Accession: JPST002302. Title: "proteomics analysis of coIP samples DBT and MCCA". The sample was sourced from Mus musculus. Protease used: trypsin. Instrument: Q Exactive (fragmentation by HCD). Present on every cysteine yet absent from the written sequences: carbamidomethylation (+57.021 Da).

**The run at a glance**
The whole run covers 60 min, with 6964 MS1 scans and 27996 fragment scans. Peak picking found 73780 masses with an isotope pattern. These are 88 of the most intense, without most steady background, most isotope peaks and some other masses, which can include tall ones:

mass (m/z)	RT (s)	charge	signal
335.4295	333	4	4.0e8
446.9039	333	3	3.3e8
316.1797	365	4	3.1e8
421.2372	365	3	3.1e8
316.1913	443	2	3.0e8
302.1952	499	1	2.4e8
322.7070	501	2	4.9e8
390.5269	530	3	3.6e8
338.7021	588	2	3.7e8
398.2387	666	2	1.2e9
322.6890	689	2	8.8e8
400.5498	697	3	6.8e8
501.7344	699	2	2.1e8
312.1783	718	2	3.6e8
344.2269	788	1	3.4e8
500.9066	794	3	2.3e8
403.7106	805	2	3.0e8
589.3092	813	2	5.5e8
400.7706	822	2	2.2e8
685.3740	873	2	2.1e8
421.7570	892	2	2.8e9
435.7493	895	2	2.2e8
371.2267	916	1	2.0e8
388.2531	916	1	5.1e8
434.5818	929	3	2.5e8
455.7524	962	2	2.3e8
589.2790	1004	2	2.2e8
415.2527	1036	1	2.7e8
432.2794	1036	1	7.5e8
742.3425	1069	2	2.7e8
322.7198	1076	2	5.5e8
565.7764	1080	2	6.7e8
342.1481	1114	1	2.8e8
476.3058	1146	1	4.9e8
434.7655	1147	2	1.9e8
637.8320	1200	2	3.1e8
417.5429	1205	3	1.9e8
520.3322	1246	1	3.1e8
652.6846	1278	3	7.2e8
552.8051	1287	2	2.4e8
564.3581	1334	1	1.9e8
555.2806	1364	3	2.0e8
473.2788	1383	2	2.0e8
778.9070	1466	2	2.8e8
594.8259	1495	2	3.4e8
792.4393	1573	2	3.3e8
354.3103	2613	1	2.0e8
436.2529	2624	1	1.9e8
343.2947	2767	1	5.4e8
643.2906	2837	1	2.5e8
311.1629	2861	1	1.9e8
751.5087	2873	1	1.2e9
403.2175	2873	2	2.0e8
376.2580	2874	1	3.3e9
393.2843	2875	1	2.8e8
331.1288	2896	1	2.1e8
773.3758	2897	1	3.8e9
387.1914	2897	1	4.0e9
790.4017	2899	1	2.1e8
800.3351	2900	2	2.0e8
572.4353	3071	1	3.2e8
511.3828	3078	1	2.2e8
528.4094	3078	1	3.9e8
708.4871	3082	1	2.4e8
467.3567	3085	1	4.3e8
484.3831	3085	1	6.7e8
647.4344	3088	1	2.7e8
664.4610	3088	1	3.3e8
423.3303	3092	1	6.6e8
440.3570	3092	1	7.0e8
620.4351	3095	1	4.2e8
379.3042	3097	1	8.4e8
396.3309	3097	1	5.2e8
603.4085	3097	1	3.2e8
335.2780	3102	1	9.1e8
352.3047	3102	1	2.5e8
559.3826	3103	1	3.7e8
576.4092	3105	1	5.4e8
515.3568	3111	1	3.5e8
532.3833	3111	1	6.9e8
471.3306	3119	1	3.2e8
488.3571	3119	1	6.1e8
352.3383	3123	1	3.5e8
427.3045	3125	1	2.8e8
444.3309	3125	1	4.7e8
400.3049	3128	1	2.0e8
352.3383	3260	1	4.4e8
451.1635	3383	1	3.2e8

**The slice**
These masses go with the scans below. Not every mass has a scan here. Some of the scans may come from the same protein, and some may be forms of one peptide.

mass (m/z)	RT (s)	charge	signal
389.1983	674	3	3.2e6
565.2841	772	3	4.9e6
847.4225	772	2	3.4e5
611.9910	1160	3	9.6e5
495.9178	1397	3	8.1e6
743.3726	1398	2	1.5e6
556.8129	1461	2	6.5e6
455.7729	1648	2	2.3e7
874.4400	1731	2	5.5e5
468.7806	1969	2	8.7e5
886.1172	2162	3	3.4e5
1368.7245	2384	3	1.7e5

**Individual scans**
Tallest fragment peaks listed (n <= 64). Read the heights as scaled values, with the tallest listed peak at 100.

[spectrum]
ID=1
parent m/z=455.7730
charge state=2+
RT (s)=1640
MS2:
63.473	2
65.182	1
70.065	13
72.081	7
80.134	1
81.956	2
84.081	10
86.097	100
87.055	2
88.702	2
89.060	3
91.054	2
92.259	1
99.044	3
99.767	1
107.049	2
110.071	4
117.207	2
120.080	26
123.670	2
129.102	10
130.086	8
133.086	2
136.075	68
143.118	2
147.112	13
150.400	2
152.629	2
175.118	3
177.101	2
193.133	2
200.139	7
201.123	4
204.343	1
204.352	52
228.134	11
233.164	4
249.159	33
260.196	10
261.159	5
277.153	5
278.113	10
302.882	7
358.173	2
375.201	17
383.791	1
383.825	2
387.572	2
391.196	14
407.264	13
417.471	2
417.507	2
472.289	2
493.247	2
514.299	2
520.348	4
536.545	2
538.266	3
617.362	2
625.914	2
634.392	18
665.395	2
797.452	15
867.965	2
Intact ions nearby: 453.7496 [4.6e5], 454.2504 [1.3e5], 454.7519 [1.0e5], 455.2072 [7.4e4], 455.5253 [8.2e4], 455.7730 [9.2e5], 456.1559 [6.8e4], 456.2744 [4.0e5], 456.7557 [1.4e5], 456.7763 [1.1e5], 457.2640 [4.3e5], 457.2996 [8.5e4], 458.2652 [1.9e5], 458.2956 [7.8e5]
Annotation: {"y1 +K": 147.112, "y2 +L": 260.196, "y3 +F": 407.264, "y4 +L": 520.348, "y5 +N": 634.392, "y6 +Y": 797.452, "b2 +LY": 277.153, "b3 +N": 391.196, "y1-H2O": 129.102, "y1-NH3": 130.086, "y5-NH3": 617.362, "a2": 249.159, "int NL-CO": 200.139, "int NL": 228.134, "int LF-CO": 233.164, "int LF": 261.159, "int YN": 278.113, "int NLF": 375.201, "int YNLF": 538.266, "K-NH3 immonium": 84.081, "L/I immonium": 86.097, "N immonium": 87.055, "F immonium": 120.080, "Y immonium": 136.075}
Peptide call: LYNLFLK (confidence 0.99)
Protein: Succinate--CoA ligase [ADP-forming] subunit beta, mitochondrial (Sucla2, Q9Z2I9)

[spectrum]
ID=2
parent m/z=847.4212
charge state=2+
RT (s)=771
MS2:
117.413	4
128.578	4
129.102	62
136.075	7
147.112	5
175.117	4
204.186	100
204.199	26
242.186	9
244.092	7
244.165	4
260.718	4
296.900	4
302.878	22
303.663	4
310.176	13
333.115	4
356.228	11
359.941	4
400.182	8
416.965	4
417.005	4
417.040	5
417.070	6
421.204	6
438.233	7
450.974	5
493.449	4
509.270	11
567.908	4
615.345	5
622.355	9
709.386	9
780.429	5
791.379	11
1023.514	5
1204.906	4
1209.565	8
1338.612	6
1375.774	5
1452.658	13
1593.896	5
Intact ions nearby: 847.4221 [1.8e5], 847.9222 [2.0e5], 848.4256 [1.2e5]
Annotation: {"y1 +K": 147.112, "y2 +Y": 310.176, "y3 +Q": 438.233, "y4 +A": 509.270, "y5 +L": 622.355, "y6 +S": 709.386, "y7 +A": 780.429, "y9 +NE": 1023.514, "y11 +GE": 1209.565, "y12 +E": 1338.612, "y13 +N": 1452.658, "b2 +LK": 242.186, "b3 +N": 356.228, "y1-H2O": 129.102, "y3-NH3": 421.204, "Y immonium": 136.075}
Peptide call: LKNEGENEASLAQYK (confidence 0.99)
Protein: Small ribosomal subunit protein mS35 (Mrps35, Q8BJZ4)

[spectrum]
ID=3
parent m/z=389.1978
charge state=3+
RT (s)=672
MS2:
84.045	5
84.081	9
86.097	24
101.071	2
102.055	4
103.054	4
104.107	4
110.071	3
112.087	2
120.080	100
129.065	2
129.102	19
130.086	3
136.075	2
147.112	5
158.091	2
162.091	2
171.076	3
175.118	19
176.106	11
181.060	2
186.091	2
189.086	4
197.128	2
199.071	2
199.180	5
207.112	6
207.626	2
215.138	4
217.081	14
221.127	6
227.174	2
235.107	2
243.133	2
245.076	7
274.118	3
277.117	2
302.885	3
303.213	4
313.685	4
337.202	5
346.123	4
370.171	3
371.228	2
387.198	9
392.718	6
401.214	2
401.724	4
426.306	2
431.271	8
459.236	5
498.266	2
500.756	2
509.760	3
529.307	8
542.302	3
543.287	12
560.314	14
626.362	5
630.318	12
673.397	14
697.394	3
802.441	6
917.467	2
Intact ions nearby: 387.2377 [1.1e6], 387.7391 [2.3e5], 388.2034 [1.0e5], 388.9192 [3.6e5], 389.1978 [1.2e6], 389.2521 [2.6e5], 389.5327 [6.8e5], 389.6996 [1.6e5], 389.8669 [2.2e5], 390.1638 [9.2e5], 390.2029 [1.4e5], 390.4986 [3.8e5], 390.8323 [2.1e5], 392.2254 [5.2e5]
Annotation: {"y1 +R": 175.118, "y2 +K": 303.213, "y3 +Q": 431.271, "y4 +E": 560.314, "y5 +L": 673.397, "y5++": 337.202, "y6 +E": 802.441, "y6++": 401.724, "y7 +D": 917.467, "y7++": 459.236, "y8++ +T": 509.760, "y1-NH3": 158.091, "y3-NH3++": 207.626, "y4-H2O": 542.302, "y4-NH3": 543.287, "y6-H2O++": 392.718, "y8-H2O++": 500.756, "a2": 221.127, "int TD-CO": 189.086, "int TD-H2O": 199.071, "int EL-CO": 215.138, "int TD": 217.081, "int EL": 243.133, "int DE": 245.076, "int TDE": 346.123, "E-H2O immonium": 84.045, "K-NH3 immonium": 84.081, "L/I immonium": 86.097, "Q immonium": 101.071, "E immonium": 102.055, "R-NH3 immonium": 112.087, "F immonium": 120.080}
Peptide call: FTDELEQKR (confidence 0.99)
Protein: tRNA selenocysteine 1-associated protein 1 (Trnau1ap, Q80VC6)

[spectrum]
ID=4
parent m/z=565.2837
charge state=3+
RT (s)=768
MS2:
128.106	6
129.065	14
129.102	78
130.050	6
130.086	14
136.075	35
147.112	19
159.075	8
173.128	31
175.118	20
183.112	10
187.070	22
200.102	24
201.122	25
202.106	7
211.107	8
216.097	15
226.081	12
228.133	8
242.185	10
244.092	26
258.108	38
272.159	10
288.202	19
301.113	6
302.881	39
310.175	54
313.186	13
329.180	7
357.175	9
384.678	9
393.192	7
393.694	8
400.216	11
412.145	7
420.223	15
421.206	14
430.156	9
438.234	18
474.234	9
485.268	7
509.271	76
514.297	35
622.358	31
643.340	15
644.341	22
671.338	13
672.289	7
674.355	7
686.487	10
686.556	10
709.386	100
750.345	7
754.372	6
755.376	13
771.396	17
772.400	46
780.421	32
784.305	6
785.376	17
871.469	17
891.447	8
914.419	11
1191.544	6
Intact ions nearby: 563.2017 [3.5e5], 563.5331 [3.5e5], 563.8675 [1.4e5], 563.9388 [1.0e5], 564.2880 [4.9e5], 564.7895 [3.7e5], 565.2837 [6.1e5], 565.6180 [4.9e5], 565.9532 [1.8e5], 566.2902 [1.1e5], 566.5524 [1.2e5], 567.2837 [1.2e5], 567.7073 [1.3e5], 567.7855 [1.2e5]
Same neutral mass as scan 2, at another charge and at about the same time. The peaks in common include scan 2's b2, y1, y2, y3, y4, y5, y6 and y7.
Annotation: {"y1 +K": 147.112, "y2 +Y": 310.175, "y3 +Q": 438.234, "y4 +A": 509.271, "y5 +L": 622.358, "y6 +S": 709.386, "y7 +A": 780.421, "b2 +LK": 242.185, "b4 +NE": 485.268, "b6 +GE": 671.338, "b7 +N": 785.376, "b7++": 393.192, "b8 +E": 914.419, "y1-H2O": 129.102, "y1-NH3": 130.086, "y3-H2O": 420.223, "y3-NH3": 421.206, "y3-NH3++": 211.107, "y8-H2O": 891.447, "b7-NH3++": 384.678, "a6": 643.340, "int AS": 159.075, "int SL-CO": 173.128, "int SL-H2O": 183.112, "int EG": 187.070, "int AQ": 200.102, "int SL": 201.122, "int NE-CO": 216.097, "int NE-H2O": 226.081, "int NE": 244.092, "int ASL": 272.159, "int NEG": 301.113, "int LAQ": 313.186, "int SLAQ": 400.216, "int NEGE": 430.156, "Y immonium": 136.075}
Peptide call: LKNEGENEASLAQYK (confidence 0.99)
Protein: Small ribosomal subunit protein mS35 (Mrps35, Q8BJZ4)

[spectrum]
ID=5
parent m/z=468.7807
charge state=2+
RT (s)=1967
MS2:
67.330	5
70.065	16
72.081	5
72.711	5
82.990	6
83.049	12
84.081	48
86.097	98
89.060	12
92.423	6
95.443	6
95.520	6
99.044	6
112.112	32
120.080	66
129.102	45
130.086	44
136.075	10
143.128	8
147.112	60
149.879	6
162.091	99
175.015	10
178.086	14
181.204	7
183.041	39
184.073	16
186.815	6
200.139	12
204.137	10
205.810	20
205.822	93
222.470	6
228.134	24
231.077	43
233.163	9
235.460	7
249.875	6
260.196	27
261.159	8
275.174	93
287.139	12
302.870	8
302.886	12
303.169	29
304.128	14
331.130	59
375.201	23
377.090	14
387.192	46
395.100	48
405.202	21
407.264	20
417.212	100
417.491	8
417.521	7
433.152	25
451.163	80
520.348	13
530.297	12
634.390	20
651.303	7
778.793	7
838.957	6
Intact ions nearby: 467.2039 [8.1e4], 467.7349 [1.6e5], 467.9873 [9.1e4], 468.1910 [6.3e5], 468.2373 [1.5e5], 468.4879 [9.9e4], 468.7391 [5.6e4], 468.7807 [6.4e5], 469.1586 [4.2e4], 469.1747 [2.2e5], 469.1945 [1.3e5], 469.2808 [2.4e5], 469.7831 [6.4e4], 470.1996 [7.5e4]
Compared with scan 1, this peptide measures about 26.02 Da heavier. The peaks in common include scan 1's y1, y2, y3, y4 and y5. Moved by the same mass: that scan's b2 to 303.169, b3 to 417.212.
Annotation: {"y1 +K": 147.112, "y2 +L": 260.196, "y3 +F": 407.264, "y4 +L": 520.348, "y5 +N": 634.390, "b2 +(+26)-LY": 303.169, "b3 +N": 417.212, "b4 +L": 530.297, "y1-H2O": 129.102, "y1-NH3": 130.086, "a1": 112.112, "a2": 275.174, "int NLF": 375.201, "K-NH3 immonium": 84.081, "L/I immonium": 86.097, "F immonium": 120.080, "Y immonium": 136.075}
Peptide call: (+26)-LYNLFLK (confidence 0.90)
Protein: Succinate--CoA ligase [ADP-forming] subunit beta, mitochondrial (Sucla2, Q9Z2I9)

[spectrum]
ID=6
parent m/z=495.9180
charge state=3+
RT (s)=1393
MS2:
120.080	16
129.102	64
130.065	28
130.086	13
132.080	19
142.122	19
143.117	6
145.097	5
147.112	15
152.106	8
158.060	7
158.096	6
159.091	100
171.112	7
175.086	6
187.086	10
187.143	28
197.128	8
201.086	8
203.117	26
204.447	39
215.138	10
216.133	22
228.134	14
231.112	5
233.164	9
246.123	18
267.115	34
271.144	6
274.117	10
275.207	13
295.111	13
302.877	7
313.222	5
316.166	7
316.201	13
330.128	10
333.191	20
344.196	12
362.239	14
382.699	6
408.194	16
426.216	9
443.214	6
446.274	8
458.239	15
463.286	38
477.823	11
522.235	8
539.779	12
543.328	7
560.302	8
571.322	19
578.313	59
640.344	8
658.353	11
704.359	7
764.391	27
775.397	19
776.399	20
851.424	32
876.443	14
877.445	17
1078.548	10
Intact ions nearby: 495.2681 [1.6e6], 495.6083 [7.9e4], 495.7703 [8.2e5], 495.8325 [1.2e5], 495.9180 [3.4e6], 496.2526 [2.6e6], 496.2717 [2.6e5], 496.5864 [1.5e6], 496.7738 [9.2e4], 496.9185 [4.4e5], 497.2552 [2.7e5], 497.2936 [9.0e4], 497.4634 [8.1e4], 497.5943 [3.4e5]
Annotation: {"y1 +K": 147.112, "y2 +K": 275.207, "y3 +S": 362.239, "y4 +T": 463.286, "y5 +D": 578.313, "y6 +W": 764.391, "y6++": 382.699, "y7 +S": 851.424, "y7++": 426.216, "y10 +GGL": 1078.548, "y10++": 539.779, "b2 +M(ox)F": 295.111, "b3 +I": 408.194, "b5 +GG": 522.235, "y1-H2O": 129.102, "y1-NH3": 130.086, "y5-H2O": 560.302, "b2-CH4SO": 231.112, "b3-CH4SO": 344.196, "b5-CH4SO": 458.239, "b6-CH4SO": 571.322, "b7-CH4SO": 658.353, "a2": 267.115, "int IG-CO": 143.117, "int IG": 171.112, "int SK": 216.133, "int IGG": 228.134, "int SW-CO": 246.123, "int SW": 274.117, "F immonium": 120.080, "W immonium": 159.091}
Peptide call: M(ox)FIGGLSWDTSKK (confidence 0.99)
Protein: Heterogeneous nuclear ribonucleoprotein D-like (Hnrnpdl, Q9Z130)
Another precursor seems to contribute: LTAEELWK/2 at m/z 495.27, with b2 215.138, y2 333.191, y3 446.274, y5 704.359, y6 775.397, y7 876.443

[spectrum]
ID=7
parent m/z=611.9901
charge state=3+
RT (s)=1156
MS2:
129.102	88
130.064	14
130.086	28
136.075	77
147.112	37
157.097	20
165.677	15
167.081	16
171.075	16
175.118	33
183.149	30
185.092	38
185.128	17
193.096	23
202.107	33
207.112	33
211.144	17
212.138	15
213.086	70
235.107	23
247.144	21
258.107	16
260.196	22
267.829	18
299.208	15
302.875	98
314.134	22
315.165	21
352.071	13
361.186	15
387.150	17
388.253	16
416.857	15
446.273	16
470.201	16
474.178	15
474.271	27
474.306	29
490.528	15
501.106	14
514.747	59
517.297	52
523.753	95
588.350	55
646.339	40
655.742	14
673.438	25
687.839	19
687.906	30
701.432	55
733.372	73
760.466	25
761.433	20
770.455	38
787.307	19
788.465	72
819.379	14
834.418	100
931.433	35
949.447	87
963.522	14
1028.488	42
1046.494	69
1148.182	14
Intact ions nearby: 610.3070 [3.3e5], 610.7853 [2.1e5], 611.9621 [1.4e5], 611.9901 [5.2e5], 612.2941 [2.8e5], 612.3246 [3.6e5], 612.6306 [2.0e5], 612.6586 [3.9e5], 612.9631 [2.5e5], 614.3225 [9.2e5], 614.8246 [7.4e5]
Annotation: {"y1 +K": 147.112, "y2 +I": 260.196, "y3 +Q": 388.253, "y4 +E": 517.297, "y5 +E": 646.339, "y6 +S": 733.372, "y7 +T": 834.418, "y8 +D": 949.447, "y9 +P": 1046.494, "y9++": 523.753, "b4": 474.306, "b6 +GG": 588.350, "b7 +L": 701.432, "b8 +S": 788.465, "y1-H2O": 129.102, "y1-NH3": 130.086, "y8-H2O": 931.433, "y9-H2O": 1028.488, "y9-H2O++": 514.747, "b2-NH3": 211.144, "b8-H2O": 770.455, "a7": 673.438, "a8": 760.466, "int VG": 157.097, "int SP-H2O": 167.081, "int SP": 185.092, "int PD": 213.086, "int VF": 247.144, "int EQ": 258.107, "int PDT": 314.134, "int GGLS": 315.165, "int FVGG": 361.186, "int EEQ": 387.150}
Peptide call: KVFVGGLSPDTSEEQIK (confidence 0.99)
Protein: Heterogeneous nuclear ribonucleoprotein D-like (Hnrnpdl, Q9Z130)

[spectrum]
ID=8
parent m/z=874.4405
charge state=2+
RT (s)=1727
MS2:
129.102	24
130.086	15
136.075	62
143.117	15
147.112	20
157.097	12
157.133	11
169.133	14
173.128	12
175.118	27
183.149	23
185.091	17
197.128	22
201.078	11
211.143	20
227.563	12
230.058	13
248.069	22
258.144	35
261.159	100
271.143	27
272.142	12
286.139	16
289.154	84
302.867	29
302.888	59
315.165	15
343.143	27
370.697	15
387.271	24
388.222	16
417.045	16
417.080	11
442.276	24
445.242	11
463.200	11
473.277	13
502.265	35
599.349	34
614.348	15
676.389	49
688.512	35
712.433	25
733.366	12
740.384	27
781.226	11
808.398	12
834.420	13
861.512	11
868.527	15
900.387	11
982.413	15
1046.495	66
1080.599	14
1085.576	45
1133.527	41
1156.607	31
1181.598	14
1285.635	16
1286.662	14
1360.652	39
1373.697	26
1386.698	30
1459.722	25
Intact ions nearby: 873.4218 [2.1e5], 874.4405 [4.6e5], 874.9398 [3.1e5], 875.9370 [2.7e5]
Against scan 7, this peptide measures about 86.08 Da lighter. The peaks in common include scan 7's y1, y6, y7 and y9. Shifted by that mass: that scan's b4 to 388.222 (b3 here), b6 to 502.265 (b5 here).
Annotation: {"y1 +K": 147.112, "y6": 733.366, "y7 +T": 834.420, "y9 +PD": 1046.495, "y10 +S": 1133.527, "y14": 1459.722, "b2 +(ac)-VF": 289.154, "b3 +V": 388.222, "b4 +G": 445.242, "b5 +G": 502.265, "y1-H2O": 129.102, "y1-NH3": 130.086, "b2-H2O": 271.143, "a2": 261.159, "int GLS": 258.144, "int GGLS": 315.165}
Peptide call: (ac)-VFVGGLSPDTSEEQIK (confidence 0.85); alternatively anything else (confidence 0.15)
Protein: Heterogeneous nuclear ribonucleoprotein D-like (Hnrnpdl, Q9Z130)

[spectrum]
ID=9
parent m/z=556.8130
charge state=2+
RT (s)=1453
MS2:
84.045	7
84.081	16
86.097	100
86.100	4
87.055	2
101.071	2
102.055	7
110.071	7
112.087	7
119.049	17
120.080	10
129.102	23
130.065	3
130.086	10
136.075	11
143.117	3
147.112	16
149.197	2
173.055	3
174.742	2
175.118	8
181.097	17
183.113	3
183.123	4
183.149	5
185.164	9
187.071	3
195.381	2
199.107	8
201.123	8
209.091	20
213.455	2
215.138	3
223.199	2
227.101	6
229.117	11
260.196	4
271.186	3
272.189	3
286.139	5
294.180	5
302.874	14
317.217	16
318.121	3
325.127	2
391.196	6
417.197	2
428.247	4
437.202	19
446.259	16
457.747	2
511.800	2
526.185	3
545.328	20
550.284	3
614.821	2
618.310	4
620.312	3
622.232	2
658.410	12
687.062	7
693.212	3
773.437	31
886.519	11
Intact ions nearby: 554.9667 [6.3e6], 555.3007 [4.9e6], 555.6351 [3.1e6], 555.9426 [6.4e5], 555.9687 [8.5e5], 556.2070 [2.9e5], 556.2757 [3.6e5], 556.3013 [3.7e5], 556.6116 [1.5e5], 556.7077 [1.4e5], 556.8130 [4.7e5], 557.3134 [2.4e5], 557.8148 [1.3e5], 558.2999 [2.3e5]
Annotation: {"y1 +K": 147.112, "y2 +I": 260.196, "y3 +G": 317.217, "y4 +E": 446.259, "y5 +V": 545.328, "y6 +I": 658.410, "y7 +D": 773.437, "y8 +I": 886.519, "b2 +EP": 227.101, "y1-H2O": 129.102, "y1-NH3": 130.086, "y4-H2O": 428.247, "b2-H2O": 209.091, "b4-H2O": 437.202, "b5-H2O": 550.284, "a1": 102.055, "a2": 199.107, "int EG": 187.071, "int ID-CO": 201.123, "int ID": 229.117, "int VEG": 286.139, "E-H2O immonium": 84.045, "K-NH3 immonium": 84.081, "L/I immonium": 86.097}
Peptide call: EPIDIVEGIK (confidence 0.99)
Protein: Succinate--CoA ligase [ADP-forming] subunit beta, mitochondrial (Sucla2, Q9Z2I9)

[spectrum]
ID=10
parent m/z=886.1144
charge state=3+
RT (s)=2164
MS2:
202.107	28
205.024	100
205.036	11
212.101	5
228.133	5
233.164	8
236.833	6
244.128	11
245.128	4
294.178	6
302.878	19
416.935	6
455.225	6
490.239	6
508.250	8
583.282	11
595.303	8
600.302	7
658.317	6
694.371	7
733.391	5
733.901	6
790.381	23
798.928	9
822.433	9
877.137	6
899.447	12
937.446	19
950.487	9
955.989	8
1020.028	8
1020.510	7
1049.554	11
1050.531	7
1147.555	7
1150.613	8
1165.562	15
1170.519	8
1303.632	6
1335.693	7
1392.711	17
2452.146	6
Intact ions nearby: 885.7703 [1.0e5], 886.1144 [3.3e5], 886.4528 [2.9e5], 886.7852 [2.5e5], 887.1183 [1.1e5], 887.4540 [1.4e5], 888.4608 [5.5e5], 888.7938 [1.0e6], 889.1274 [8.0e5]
Annotation: {"y2 +FK": 294.178, "y5 +TEA": 595.303, "y6 +V": 694.371, "y7 +Q": 822.433, "y8 +Q": 950.487, "y9 +V": 1049.554, "y10 +T": 1150.613, "y13 +GGA": 1335.693, "y14 +G": 1392.711, "b5": 508.250, "b8 +PAN": 790.381, "b9 +F": 937.446, "b10 +L": 1050.531, "b11 +D": 1165.562, "b11++": 583.282, "b5-H2O": 490.239, "b7-H2O": 658.317, "b11-H2O": 1147.555, "b13-H2O": 1303.632}
Peptide call: (ac)-LHGGTPANFLDVGGGATVQQVTEAFK (confidence 0.85); alternatively anything else (confidence 0.15)
Protein: Succinate--CoA ligase [ADP-forming] subunit beta, mitochondrial (Sucla2, Q9Z2I9)

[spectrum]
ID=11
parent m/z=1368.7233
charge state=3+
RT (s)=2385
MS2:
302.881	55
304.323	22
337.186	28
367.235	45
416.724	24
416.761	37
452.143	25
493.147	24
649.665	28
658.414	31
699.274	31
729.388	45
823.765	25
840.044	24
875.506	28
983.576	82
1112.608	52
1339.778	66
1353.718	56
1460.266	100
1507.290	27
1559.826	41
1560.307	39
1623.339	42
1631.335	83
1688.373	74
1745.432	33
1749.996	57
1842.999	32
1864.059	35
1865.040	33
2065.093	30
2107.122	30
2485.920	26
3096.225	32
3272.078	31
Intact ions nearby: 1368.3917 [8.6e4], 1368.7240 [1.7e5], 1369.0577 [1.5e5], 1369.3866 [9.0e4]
Annotation: {"y6": 658.414, "y9 +PID": 983.576, "y10 +E": 1112.608, "y12 +VK": 1339.778, "y16": 1749.996, "y16++": 875.506, "y17 +N(deam)": 1865.040, "y19 +AE": 2065.093, "y25++": 1353.718, "y28++ +GGV": 1460.266, "y30++ +AQ": 1559.826, "y33++ +IGS": 1688.373, "y36++ +PVL": 1842.999, "b7": 729.388, "y32-NH3++": 1623.339, "int GPVL": 367.235}
Peptide call: SFQGPVLIGSAQGGVNIEDVAAEN(deam)PEAIVKEPIDIVEGIK (confidence 0.65); alternatively SFQGPVLIGSAQGGVN(deam)IEDVAAENPEAIVKEPIDIVEGIK (confidence 0.20); alternatively anything else (confidence 0.15)
Protein: Succinate--CoA ligase [ADP-forming] subunit beta, mitochondrial (Sucla2, Q9Z2I9)

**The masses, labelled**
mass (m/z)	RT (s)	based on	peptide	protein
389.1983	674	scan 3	FTDELEQKR	Trnau1ap
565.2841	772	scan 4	LKNEGENEASLAQYK	Mrps35
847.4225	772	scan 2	LKNEGENEASLAQYK	Mrps35
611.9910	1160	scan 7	KVFVGGLSPDTSEEQIK	Hnrnpdl
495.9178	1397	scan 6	M(ox)FIGGLSWDTSKK	Hnrnpdl
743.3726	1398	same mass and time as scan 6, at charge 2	M(ox)FIGGLSWDTSKK	Hnrnpdl
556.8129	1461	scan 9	EPIDIVEGIK	Sucla2
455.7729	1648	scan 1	LYNLFLK	Sucla2
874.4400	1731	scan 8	(ac)-VFVGGLSPDTSEEQIK	Hnrnpdl
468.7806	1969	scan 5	(+26)-LYNLFLK	Sucla2
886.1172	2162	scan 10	(ac)-LHGGTPANFLDVGGGATVQQVTEAFK	Sucla2
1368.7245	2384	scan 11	SFQGPVLIGSAQGGVNIEDVAAEN(deam)PEAIVKEPIDIVEGIK (site uncertain)	Sucla2

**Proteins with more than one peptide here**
- Scans 1, 5, 9, 10 and 11: 4 peptides of Succinate--CoA ligase [ADP-forming] subunit beta, mitochondrial (Sucla2, Q9Z2I9). These scans cover residues 176-215, 243-249 and 337-362 of its 463 residues.
- Scans 6, 7 and 8: 3 peptides of Heterogeneous nuclear ribonucleoprotein D-like (Hnrnpdl, Q9Z130). These scans cover residues 31-43 and 115-131 of its 301 residues.